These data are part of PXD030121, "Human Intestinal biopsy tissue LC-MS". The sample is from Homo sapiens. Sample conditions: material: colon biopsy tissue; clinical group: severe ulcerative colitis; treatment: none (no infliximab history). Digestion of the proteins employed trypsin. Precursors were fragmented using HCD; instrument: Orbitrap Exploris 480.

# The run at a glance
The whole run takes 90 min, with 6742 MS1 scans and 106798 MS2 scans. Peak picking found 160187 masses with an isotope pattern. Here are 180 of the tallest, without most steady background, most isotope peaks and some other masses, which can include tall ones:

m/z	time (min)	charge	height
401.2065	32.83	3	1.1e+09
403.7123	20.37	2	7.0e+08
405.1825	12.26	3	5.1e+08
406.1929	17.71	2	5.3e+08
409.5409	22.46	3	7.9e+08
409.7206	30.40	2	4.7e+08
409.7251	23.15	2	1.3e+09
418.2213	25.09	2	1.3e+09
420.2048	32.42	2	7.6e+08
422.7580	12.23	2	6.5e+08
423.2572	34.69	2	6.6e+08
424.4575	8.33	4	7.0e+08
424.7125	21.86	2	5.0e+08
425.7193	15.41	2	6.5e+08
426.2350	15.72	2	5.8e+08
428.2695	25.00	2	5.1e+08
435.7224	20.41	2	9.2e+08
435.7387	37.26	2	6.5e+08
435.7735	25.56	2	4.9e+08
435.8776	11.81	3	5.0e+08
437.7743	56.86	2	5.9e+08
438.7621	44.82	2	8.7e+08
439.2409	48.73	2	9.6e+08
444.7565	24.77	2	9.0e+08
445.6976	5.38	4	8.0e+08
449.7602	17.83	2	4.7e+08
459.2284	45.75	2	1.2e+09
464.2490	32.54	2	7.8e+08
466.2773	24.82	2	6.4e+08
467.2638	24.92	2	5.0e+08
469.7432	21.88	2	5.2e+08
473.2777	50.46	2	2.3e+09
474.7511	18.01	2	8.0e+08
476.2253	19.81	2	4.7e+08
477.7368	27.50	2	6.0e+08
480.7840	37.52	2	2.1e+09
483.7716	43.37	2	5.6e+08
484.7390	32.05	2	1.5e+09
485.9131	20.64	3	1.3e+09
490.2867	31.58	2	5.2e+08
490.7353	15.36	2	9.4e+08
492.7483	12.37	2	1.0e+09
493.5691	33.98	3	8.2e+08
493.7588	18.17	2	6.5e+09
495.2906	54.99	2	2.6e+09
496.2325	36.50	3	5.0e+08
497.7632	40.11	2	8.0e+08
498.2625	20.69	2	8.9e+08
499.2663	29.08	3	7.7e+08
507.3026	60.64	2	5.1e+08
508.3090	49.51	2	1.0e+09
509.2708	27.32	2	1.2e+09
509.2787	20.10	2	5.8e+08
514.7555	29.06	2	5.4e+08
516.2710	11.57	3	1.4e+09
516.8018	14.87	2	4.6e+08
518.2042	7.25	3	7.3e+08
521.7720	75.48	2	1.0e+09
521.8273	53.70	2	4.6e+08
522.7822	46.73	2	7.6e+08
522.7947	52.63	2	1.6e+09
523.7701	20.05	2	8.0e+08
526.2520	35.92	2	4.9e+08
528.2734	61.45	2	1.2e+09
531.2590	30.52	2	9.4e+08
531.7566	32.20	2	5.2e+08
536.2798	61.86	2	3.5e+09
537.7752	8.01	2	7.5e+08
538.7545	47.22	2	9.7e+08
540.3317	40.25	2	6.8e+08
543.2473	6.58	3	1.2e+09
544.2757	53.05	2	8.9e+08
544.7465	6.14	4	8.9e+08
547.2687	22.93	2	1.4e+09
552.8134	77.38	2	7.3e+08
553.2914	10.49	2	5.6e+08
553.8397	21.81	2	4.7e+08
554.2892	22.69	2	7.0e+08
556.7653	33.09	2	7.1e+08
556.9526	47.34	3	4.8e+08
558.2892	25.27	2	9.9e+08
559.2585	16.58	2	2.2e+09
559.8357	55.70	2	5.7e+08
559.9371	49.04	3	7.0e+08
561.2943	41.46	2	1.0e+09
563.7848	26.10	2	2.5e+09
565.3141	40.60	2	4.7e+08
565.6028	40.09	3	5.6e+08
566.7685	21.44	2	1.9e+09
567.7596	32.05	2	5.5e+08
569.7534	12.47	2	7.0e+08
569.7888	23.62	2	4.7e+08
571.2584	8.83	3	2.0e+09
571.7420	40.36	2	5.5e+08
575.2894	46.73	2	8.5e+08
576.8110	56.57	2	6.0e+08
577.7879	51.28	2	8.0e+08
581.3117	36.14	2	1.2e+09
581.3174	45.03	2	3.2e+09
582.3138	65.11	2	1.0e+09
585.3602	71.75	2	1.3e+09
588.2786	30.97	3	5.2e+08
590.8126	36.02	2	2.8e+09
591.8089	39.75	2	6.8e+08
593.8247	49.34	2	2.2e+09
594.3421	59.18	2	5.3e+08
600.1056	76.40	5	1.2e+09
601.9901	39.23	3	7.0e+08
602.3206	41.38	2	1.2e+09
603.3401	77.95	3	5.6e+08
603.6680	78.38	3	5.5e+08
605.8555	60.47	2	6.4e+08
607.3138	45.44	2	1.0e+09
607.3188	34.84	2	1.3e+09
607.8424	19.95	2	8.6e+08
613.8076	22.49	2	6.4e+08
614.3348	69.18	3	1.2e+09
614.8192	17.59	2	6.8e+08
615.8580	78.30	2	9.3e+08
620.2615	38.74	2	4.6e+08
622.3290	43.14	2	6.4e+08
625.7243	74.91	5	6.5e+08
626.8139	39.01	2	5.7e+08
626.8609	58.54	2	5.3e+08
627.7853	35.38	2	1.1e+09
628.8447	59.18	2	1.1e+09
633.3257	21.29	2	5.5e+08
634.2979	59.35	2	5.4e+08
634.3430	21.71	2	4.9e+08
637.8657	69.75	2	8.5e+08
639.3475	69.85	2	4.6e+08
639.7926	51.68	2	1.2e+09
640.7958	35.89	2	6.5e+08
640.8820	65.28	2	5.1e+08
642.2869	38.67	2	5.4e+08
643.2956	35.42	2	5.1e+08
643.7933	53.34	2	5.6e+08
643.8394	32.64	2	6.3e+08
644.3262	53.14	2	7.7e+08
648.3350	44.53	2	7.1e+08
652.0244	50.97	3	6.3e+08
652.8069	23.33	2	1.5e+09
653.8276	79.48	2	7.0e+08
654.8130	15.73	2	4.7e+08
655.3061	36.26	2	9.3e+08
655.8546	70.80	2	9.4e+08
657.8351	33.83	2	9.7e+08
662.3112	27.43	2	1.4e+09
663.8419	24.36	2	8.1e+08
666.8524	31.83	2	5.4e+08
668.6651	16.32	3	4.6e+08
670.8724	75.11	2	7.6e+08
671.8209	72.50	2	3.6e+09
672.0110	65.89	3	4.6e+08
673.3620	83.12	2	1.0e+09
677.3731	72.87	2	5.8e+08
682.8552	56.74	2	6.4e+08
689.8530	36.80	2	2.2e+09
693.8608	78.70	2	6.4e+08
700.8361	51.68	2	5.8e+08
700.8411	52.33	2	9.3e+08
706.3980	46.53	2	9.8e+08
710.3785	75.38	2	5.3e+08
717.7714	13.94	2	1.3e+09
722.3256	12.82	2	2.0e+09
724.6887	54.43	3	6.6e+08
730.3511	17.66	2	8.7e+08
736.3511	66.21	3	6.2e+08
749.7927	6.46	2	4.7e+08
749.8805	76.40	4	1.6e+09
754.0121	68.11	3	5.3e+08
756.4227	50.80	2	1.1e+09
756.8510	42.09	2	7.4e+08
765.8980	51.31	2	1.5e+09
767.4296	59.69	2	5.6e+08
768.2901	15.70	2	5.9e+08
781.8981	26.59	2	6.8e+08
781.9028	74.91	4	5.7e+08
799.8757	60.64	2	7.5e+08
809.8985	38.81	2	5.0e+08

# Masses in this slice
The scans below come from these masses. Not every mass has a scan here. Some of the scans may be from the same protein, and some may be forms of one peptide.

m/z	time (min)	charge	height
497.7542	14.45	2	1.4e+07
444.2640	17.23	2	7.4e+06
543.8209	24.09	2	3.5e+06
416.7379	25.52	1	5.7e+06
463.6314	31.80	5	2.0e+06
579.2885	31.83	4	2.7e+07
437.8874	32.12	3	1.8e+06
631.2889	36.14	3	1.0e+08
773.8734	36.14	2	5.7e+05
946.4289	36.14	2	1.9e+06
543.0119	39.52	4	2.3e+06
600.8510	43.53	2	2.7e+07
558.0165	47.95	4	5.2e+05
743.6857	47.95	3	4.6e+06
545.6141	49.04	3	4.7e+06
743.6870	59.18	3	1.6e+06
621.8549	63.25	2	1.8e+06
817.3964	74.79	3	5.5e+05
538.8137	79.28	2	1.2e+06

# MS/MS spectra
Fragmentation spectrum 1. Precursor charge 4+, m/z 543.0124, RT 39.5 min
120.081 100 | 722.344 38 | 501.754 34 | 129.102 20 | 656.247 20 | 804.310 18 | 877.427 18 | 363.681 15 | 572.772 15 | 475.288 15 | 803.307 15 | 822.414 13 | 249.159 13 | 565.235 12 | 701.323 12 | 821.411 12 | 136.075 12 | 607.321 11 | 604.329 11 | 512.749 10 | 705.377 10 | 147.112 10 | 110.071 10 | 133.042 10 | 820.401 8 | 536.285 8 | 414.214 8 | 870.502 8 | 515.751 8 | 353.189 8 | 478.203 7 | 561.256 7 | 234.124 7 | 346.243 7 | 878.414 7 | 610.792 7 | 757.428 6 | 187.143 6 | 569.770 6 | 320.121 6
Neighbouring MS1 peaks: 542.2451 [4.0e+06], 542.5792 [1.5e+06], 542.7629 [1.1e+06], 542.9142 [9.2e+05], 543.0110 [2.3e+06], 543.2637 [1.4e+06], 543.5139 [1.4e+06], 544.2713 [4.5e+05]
Call: LYHSEAFTVN(-nh3)FGDTEEAKK
Assignment confidence: 0.70
Protein: Alpha-1-antitrypsin (SERPINA1, P01009), if the peptide is right
Marked peaks: 147.112 [y1]; 346.243 [y3]; 475.288 [y4]; 604.329 [y5]; 705.377 [y6]; 353.189 [y6^2]; 820.401 [y7]; 877.427 [y8]; 512.749 [y9^2]; 561.256 [y10^2]; 610.792 [y11^2]; 878.414 [y16^2]; 414.214 [b3]; 701.323 [b6]; 129.102 [y1-H2O]; 515.751 [b9-H2O^2]; 249.159 [a2]; 320.121 [int(FGD)]; 110.071 [imm(H)]; 120.081 [imm(F)]; 136.075 [imm(Y)]

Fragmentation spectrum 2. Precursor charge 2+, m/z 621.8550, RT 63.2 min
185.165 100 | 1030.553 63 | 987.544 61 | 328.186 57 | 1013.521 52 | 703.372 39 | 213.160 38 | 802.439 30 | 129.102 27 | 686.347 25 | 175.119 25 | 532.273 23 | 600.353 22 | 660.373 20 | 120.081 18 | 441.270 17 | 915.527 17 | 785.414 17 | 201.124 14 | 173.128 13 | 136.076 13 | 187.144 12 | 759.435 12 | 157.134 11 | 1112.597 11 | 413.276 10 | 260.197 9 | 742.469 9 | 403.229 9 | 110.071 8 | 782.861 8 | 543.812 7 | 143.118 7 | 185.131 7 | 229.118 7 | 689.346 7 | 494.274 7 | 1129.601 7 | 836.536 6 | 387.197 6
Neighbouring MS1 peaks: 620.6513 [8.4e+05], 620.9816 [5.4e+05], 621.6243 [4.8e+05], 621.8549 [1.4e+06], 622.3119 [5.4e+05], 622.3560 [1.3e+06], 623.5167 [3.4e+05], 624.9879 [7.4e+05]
Call: IVDLVK(carb)ELDR
Assignment confidence: 0.90
Protein: Alpha-1-antitrypsin (SERPINA1, P01009)
Marked peaks: 175.119 [y1]; 403.229 [y3]; 532.273 [y4]; 703.372 [y5]; 802.439 [y6]; 915.527 [y7]; 1030.553 [y8]; 213.160 [b2]; 328.186 [b3]; 441.270 [b4]; 686.347 [y5-NH3]; 785.414 [y6-NH3]; 1013.521 [y8-NH3]; 1112.597 [y9-NH3]; 185.165 [a2]; 413.276 [a4]; 201.124 [int(DL-CO)]; 229.118 [int(DL)]

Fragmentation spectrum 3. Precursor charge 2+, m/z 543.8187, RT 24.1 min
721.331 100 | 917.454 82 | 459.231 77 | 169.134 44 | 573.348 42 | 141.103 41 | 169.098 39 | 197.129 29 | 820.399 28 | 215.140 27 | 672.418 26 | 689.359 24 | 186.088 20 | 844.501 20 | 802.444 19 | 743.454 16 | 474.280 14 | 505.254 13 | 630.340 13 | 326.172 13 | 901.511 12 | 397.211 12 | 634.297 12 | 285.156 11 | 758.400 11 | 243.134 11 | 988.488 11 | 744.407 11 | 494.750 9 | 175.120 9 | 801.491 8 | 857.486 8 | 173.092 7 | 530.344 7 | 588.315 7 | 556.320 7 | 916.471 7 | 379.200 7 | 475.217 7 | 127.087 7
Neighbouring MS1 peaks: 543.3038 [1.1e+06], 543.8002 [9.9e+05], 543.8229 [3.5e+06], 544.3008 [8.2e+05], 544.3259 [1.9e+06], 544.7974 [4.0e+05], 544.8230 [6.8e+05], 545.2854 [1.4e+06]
Call: ELTAVVQK(carb)R
Assignment confidence: 0.90
Protein: Small ribosomal subunit protein uS3 (RPS3, P23396)
Marked peaks: 175.120 [y1]; 474.280 [y3]; 573.348 [y4]; 672.418 [y5]; 743.454 [y6]; 844.501 [y7]; 243.134 [b2]; 556.320 [y4-NH3]; 326.172 [b3-H2O]; 397.211 [b4-H2O]; 215.140 [a2]

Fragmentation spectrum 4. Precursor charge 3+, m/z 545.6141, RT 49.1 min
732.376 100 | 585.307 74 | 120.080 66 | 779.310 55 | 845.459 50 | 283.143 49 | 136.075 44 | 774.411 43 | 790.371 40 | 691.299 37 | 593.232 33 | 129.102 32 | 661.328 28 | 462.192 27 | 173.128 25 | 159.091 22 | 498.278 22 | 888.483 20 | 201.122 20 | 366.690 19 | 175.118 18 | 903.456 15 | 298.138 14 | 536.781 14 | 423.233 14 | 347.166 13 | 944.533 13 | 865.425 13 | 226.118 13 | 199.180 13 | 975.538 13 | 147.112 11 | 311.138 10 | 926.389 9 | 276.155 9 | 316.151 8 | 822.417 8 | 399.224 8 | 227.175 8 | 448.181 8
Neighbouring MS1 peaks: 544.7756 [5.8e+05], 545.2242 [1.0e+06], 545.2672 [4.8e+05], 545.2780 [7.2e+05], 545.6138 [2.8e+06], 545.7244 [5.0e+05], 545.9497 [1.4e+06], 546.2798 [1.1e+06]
Call: DKDGFGAVLFSSHVR
Assignment confidence: 0.90
Protein: Unconventional myosin-Ig (MYO1G, B0I1T2)
Marked peaks: 175.118 [y1]; 498.278 [y4]; 585.307 [y5]; 732.376 [y6]; 366.690 [y6^2]; 845.459 [y7]; 423.233 [y7^2]; 944.533 [y8]; 691.299 [b7]; 790.371 [b8]; 903.456 [b9]; 226.118 [b2-H2O]; 120.080 [imm(F)]

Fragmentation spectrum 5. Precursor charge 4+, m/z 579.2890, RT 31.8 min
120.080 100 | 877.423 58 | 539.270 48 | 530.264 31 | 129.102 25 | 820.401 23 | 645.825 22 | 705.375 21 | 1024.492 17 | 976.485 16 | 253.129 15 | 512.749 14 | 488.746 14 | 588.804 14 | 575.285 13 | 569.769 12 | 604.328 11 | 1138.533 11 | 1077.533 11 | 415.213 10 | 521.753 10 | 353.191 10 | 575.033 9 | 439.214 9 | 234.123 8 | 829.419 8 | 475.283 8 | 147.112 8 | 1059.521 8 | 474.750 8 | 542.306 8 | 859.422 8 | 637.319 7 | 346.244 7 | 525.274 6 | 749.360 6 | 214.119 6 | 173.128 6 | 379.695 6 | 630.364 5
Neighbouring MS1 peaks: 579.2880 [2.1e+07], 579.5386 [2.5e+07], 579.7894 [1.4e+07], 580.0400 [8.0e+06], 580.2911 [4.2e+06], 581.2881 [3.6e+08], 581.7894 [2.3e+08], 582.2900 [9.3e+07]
Call: KLYHSEAFTVNFGDTEEAKK
Assignment confidence: 0.99
Protein: Alpha-1-antitrypsin (SERPINA1, P01009)
Marked peaks: 147.112 [y1]; 346.244 [y3]; 475.283 [y4]; 604.328 [y5]; 705.375 [y6]; 353.191 [y6^2]; 820.401 [y7]; 877.423 [y8]; 439.214 [y8^2]; 1024.492 [y9]; 512.749 [y9^2]; 1138.533 [y10]; 569.769 [y10^2]; 542.306 [b4]; 379.695 [b6^2]; 829.419 [b7]; 415.213 [b7^2]; 976.485 [b8]; 488.746 [b8^2]; 1077.533 [b9]; 539.270 [b9^2]; 588.804 [b10^2]; 645.825 [b11^2]; 129.102 [y1-H2O]; 1059.521 [b9-H2O]; 530.264 [b9-H2O^2]; 575.033 [parent-NH3^4]; 214.119 [int(VN)]; 120.080 [imm(F)]; 575.285 [parent-NH3^4 isotope]

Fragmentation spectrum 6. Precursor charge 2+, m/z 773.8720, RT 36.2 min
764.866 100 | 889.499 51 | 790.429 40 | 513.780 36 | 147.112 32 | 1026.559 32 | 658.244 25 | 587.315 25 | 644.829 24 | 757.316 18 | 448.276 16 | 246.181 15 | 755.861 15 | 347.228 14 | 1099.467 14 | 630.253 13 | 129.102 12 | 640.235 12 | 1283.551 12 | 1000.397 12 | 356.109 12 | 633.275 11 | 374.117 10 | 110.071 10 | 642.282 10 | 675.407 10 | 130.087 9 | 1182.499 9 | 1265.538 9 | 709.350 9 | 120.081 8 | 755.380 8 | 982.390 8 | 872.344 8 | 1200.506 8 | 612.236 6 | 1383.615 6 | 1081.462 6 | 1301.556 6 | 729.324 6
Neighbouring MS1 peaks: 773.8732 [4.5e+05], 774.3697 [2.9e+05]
Call: EEDFHVDQVTTVK
Assignment confidence: 0.99
Protein: Alpha-1-antitrypsin (SERPINA1, P01009)
Marked peaks: 147.112 [y1]; 246.181 [y2]; 347.228 [y3]; 448.276 [y4]; 675.407 [y6]; 790.429 [y7]; 889.499 [y8]; 1026.559 [y9]; 513.780 [y9^2]; 587.315 [y10^2]; 644.829 [y11^2]; 709.350 [y12^2]; 374.117 [b3]; 658.244 [b5]; 757.316 [b6]; 872.344 [b7]; 1000.397 [b8]; 1099.467 [b9]; 1200.506 [b10]; 1301.556 [b11]; 129.102 [y1-H2O]; 130.087 [y1-NH3]; 356.109 [b3-H2O]; 640.235 [b5-H2O]; 982.390 [b8-H2O]; 1081.462 [b9-H2O]; 1182.499 [b10-H2O]; 1283.551 [b11-H2O]; 642.282 [b11-H2O^2]; 1383.615 [b12-NH3]; 630.253 [a5]; 729.324 [a6]; 764.866 [parent-H2O^2]; 110.071 [imm(H)]; 120.081 [imm(F)]

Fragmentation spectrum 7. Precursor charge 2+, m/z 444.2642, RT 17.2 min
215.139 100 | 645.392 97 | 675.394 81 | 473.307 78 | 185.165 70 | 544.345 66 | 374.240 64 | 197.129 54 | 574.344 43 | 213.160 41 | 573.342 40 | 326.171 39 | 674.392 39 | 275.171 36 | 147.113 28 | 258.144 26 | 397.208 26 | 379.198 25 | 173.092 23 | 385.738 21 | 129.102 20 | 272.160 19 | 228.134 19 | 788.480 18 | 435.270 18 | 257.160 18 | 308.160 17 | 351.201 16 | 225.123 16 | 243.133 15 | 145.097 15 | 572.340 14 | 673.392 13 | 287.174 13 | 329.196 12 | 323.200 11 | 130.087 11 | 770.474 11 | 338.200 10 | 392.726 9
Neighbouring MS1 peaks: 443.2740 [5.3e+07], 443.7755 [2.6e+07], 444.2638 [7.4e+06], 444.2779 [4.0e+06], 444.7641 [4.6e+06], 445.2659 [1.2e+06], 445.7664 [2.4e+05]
Compared with scan 3, the neutral mass is about 199.11 Da lighter. Recurring here: that scan's b2. Shifted by that mass: scan 3's y3 to 275.171 (y2 here), y4 to 374.240 (y3 here), y5 to 473.307 (y4 here), y6 to 544.345 (y5 here), y7 to 645.392 (y6 here).
Call: ELTAVVQK
Assignment confidence: 0.99
Protein: Small ribosomal subunit protein uS3 (RPS3, P23396)
Marked peaks: 147.113 [y1]; 275.171 [y2]; 374.240 [y3]; 473.307 [y4]; 544.345 [y5]; 645.392 [y6]; 323.200 [y6^2]; 243.133 [b2]; 129.102 [y1-H2O]; 130.087 [y1-NH3]; 257.160 [y2-H2O]; 258.144 [y2-NH3]; 225.123 [b2-H2O]; 326.171 [b3-H2O]; 397.208 [b4-H2O]; 215.139 [a2]; 145.097 [int(TA-CO)]; 173.092 [int(TA)]; 228.134 [int(VQ)]; 272.160 [int(TAV)]

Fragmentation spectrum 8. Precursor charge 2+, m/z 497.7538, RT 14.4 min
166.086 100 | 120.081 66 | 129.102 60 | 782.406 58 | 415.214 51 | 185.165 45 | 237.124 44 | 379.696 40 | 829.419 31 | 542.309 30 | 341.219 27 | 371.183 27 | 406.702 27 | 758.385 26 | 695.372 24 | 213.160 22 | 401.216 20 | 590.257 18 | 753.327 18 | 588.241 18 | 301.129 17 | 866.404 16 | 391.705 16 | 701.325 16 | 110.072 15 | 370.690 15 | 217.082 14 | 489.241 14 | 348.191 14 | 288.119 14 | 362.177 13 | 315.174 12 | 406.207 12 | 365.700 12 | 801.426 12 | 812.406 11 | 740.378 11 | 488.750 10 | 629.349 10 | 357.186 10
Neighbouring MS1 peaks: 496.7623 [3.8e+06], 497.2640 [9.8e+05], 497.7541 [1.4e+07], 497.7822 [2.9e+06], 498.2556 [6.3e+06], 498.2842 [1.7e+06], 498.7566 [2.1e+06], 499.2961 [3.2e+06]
Compared with scan 5, the neutral mass is about 1319.63 Da lighter. Recurring here: scan 5's b4, b6^2, b7 and b7^2.
Call: KLYHSEAF
Assignment confidence: 0.99
Protein: Alpha-1-antitrypsin (SERPINA1, P01009)
Marked peaks: 166.086 [y1]; 237.124 [y2]; 590.257 [y5]; 753.327 [y6]; 866.404 [y7]; 542.309 [b4]; 315.174 [b5^2]; 758.385 [b6]; 379.696 [b6^2]; 829.419 [b7]; 415.214 [b7^2]; 740.378 [b6-H2O]; 370.690 [b6-H2O^2]; 371.183 [b6-NH3^2]; 406.207 [b7-H2O^2]; 406.702 [b7-NH3^2]; 801.426 [a7]; 488.750 [parent-H2O^2]; 489.241 [parent-NH3^2]; 217.082 [int(SE)]; 288.119 [int(SEA)]; 301.129 [int(YH)]; 110.072 [imm(H)]; 120.081 [imm(F)]

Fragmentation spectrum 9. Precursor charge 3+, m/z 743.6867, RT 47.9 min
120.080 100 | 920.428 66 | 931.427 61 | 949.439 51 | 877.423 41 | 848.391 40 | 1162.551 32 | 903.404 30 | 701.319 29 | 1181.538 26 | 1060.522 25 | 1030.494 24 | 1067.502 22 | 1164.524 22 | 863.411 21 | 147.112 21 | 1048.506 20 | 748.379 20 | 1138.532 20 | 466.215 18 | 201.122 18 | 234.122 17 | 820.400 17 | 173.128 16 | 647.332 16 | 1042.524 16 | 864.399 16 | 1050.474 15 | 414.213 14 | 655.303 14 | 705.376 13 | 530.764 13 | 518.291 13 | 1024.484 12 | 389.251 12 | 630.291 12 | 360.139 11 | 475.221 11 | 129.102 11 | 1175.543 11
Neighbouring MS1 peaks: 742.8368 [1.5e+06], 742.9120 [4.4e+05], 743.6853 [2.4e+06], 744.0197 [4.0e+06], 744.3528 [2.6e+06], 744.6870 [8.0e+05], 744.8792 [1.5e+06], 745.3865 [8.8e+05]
Call: LYHSEAFTVNFGDTEEAK(carb)K
Assignment confidence: 0.90
Protein: Alpha-1-antitrypsin (SERPINA1, P01009)
Marked peaks: 147.112 [y1]; 389.251 [y3]; 518.291 [y4]; 647.332 [y5]; 748.379 [y6]; 863.411 [y7]; 920.428 [y8]; 1067.502 [y9]; 1181.538 [y10]; 414.213 [b3]; 630.291 [b5]; 701.319 [b6]; 848.391 [b7]; 949.439 [b8]; 475.221 [b8^2]; 1048.506 [b9]; 1162.551 [b10]; 655.303 [b11^2]; 129.102 [y1-H2O]; 903.404 [y8-NH3]; 1050.474 [y9-NH3]; 1164.524 [y10-NH3]; 931.427 [b8-H2O]; 466.215 [b8-H2O^2]; 1030.494 [b9-H2O]; 820.400 [a7]; 173.128 [int(TV-CO)]; 201.122 [int(TV)]; 360.139 [int(TEE)]; 120.080 [imm(F)]

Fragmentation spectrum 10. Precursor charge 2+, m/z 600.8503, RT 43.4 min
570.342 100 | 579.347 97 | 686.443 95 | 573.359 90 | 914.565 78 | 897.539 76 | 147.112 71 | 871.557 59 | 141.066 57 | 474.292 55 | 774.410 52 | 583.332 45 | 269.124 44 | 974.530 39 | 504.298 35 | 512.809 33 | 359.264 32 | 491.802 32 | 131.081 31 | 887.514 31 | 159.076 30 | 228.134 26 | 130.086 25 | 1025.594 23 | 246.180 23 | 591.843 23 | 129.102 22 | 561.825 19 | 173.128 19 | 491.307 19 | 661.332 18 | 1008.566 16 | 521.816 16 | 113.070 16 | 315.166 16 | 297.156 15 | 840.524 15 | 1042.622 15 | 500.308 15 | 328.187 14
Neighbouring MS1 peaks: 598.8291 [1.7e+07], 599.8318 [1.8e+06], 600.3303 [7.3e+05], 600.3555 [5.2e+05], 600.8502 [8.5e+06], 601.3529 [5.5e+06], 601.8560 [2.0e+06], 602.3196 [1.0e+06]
Call: GTQGK(carb)IVDLVK
Assignment confidence: 0.90
Protein: Alpha-1-antitrypsin (SERPINA1, P01009)
Marked peaks: 147.112 [y1]; 246.180 [y2]; 359.264 [y3]; 474.292 [y4]; 573.359 [y5]; 686.443 [y6]; 914.565 [y8]; 1042.622 [y9]; 521.816 [y9^2]; 159.076 [b2]; 129.102 [y1-H2O]; 130.086 [y1-NH3]; 840.524 [y7-NH3]; 897.539 [y8-NH3]; 1025.594 [y9-NH3]; 512.809 [y9-H2O^2]; 141.066 [b2-H2O]; 269.124 [b3-H2O]; 131.081 [a2]; 591.843 [parent-H2O^2]; 328.187 [int(IVD)]

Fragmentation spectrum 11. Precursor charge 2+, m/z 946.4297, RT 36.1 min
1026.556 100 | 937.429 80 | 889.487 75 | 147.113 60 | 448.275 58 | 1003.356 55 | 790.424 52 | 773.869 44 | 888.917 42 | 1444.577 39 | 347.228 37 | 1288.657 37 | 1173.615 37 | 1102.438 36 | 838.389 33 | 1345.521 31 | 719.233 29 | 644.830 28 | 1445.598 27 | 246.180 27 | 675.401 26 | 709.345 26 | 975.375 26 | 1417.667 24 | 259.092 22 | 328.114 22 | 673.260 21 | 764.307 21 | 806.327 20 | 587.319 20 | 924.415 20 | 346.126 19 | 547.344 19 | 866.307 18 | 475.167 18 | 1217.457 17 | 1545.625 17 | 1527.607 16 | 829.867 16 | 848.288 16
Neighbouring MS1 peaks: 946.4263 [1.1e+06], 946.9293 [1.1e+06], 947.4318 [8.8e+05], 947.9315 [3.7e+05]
Relative to scan 6, this peptide measures about 345.12 Da heavier. The two peak together, so the shorter may have broken off the longer in the ion source. Shared peaks include scan 6's y4, y6, y7, y8, y9, y10^2, y11^2 and y12^2. Shifted by that mass: scan 6's b3 to 719.233 (b6 here), b5 to 1003.356 (b8 here), b6 to 1102.438 (b9 here), b7 to 1217.457 (b10 here), b8 to 1345.521 (b11 here).
Call: DTEEEDFHVDQVTTVK
Assignment confidence: 0.99
Protein: Alpha-1-antitrypsin (SERPINA1, P01009)
Marked peaks: 147.113 [y1]; 246.180 [y2]; 347.228 [y3]; 448.275 [y4]; 547.344 [y5]; 675.401 [y6]; 790.424 [y7]; 889.487 [y8]; 1026.556 [y9]; 1173.615 [y10]; 587.319 [y10^2]; 1288.657 [y11]; 644.830 [y11^2]; 1417.667 [y12]; 709.345 [y12^2]; 773.869 [y13^2]; 838.389 [y14^2]; 888.917 [y15^2]; 346.126 [b3]; 475.167 [b4]; 719.233 [b6]; 866.307 [b7]; 1003.356 [b8]; 1102.438 [b9]; 1217.457 [b10]; 1345.521 [b11]; 673.260 [b11^2]; 1444.577 [b12]; 1545.625 [b13]; 829.867 [y14-NH3^2]; 328.114 [b3-H2O]; 848.288 [b7-H2O]; 1527.607 [b13-H2O]; 764.307 [b13-H2O^2]; 937.429 [parent-H2O^2]; 259.092 [int(EE)]

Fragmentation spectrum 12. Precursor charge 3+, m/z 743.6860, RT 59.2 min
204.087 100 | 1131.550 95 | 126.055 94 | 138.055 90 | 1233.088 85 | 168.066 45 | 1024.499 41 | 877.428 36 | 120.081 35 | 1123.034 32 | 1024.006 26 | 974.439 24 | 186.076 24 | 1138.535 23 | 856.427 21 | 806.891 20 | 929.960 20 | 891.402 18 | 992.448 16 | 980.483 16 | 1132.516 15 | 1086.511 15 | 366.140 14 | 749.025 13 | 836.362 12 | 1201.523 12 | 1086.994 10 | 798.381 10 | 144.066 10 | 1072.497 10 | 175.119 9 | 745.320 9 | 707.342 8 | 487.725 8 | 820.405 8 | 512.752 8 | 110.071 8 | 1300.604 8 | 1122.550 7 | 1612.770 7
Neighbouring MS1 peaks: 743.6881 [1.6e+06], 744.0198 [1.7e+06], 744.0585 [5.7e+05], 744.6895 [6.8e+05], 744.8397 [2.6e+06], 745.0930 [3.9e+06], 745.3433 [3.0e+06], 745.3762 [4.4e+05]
Call: unknown

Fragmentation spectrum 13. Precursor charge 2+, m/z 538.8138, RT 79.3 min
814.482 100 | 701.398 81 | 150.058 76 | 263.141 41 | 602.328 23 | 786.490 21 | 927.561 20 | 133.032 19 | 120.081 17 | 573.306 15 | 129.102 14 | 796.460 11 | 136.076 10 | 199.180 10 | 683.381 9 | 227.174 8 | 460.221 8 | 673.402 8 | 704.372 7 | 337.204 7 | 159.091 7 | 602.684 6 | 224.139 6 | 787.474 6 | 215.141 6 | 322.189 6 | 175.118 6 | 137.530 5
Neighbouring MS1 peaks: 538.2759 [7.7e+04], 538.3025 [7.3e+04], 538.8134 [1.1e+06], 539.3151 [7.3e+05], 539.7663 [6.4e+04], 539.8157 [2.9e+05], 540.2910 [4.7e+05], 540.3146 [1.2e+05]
Call: KLSSWVLLM
Assignment confidence: 0.99
Protein: Alpha-1-antitrypsin (SERPINA1, P01009)
Marked peaks: 150.058 [y1]; 263.141 [y2]; 602.328 [b5]; 701.398 [b6]; 814.482 [b7]; 927.561 [b8]; 683.381 [b6-H2O]; 796.460 [b7-H2O]; 673.402 [a6]; 786.490 [a7]; 199.180 [int(LL-CO)]; 227.174 [int(LL)]; 460.221 [int(SSWV)]; 159.091 [imm(W)]

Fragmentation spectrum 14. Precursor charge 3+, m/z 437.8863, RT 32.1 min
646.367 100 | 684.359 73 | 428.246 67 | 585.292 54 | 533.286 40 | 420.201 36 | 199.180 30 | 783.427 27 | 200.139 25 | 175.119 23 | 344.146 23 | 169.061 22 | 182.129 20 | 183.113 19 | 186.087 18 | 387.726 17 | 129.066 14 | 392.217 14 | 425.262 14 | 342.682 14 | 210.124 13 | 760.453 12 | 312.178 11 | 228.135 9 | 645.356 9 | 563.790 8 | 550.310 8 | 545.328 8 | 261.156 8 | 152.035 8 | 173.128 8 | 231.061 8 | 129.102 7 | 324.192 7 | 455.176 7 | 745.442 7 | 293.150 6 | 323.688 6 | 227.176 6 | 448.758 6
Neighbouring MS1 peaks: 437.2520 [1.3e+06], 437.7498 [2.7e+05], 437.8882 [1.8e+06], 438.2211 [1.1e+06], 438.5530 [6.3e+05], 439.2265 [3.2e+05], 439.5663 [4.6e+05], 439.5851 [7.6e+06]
Call: GQDDLVVC(cam)LHR
Assignment confidence: 0.99
Protein: Unconventional myosin-Ig (MYO1G, B0I1T2)
Marked peaks: 175.119 [y1]; 312.178 [y2]; 425.262 [y3]; 585.292 [y4]; 293.150 [y4^2]; 684.359 [y5]; 342.682 [y5^2]; 783.427 [y6]; 392.217 [y6^2]; 448.758 [y7^2]; 563.790 [y9^2]; 186.087 [b2]; 169.061 [b2-NH3]; 344.146 [int(DDL)]

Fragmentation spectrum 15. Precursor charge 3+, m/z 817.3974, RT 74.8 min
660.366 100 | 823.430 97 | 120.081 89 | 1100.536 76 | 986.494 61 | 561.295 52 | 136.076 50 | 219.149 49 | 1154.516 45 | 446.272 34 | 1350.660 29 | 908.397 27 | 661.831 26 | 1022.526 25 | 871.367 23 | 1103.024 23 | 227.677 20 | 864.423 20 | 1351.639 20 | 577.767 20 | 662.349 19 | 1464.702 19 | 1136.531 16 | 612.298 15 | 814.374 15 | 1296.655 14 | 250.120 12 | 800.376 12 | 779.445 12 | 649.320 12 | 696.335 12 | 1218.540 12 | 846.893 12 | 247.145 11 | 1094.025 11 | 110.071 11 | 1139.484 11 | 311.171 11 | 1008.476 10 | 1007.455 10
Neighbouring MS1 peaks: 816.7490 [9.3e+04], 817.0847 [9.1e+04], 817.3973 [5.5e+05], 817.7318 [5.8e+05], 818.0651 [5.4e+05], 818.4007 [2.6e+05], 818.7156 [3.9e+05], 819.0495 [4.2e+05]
Call: FVD(-h2o)GLMIHSGDPVNYYVDTAVR
Assignment confidence: 0.30
Protein: Small ribosomal subunit protein uS3 (RPS3, P23396), if the peptide is right
Marked peaks: 446.272 [y4]; 561.295 [y5]; 660.366 [y6]; 823.430 [y7]; 986.494 [y8]; 1100.536 [y9]; 1296.655 [y11]; 846.893 [y15^2]; 247.145 [b2]; 1154.516 [b11]; 577.767 [b11^2]; 1350.660 [b13]; 1464.702 [b14]; 814.374 [b15^2]; 1094.025 [y20-NH3^2]; 1136.531 [b11-H2O]; 219.149 [a2]; 311.171 [int(PVN)]; 110.071 [imm(H)]; 120.081 [imm(F)]; 136.076 [imm(Y)]

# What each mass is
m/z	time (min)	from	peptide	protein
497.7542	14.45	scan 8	KLYHSEAF	SERPINA1
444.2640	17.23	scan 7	ELTAVVQK	RPS3
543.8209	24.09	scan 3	ELTAVVQK(carb)R	RPS3
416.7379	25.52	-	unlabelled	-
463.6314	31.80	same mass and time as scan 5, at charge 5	KLYHSEAFTVNFGDTEEAKK	SERPINA1
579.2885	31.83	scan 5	KLYHSEAFTVNFGDTEEAKK	SERPINA1
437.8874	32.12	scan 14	GQDDLVVC(cam)LHR	MYO1G
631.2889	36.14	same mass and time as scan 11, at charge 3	DTEEEDFHVDQVTTVK	SERPINA1
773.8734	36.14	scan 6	EEDFHVDQVTTVK	SERPINA1
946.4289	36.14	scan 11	DTEEEDFHVDQVTTVK	SERPINA1
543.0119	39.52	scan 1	LYHSEAFTVN(-nh3)FGDTEEAKK (uncertain)	SERPINA1, if the peptide is right
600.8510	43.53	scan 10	GTQGK(carb)IVDLVK	SERPINA1
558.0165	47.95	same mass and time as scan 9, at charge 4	LYHSEAFTVNFGDTEEAK(carb)K	SERPINA1
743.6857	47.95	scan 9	LYHSEAFTVNFGDTEEAK(carb)K	SERPINA1
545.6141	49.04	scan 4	DKDGFGAVLFSSHVR	MYO1G
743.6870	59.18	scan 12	unlabelled	-
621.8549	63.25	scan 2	IVDLVK(carb)ELDR	SERPINA1
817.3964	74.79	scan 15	FVD(-h2o)GLMIHSGDPVNYYVDTAVR (only a guess)	RPS3, if the peptide is right
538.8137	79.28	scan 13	KLSSWVLLM	SERPINA1

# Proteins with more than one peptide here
- Scans 2, 5, 6, 8, 9, 10, 11 and 13: 8 peptides of Alpha-1-antitrypsin (SERPINA1, P01009). These scans cover residues 160-179, 188-202, 226-241 and 258-266 of its 418 residues. Scan 1 may belong here too.
- Scans 3 and 7: 2 peptides of Small ribosomal subunit protein uS3 (RPS3, P23396). These scans cover residues 68-76 of its 243 residues. Scan 15 may belong here too.
- Scans 4 and 14: 2 peptides of Unconventional myosin-Ig (MYO1G, B0I1T2). These scans cover residues 862-876 and 935-945 of its 1018 residues.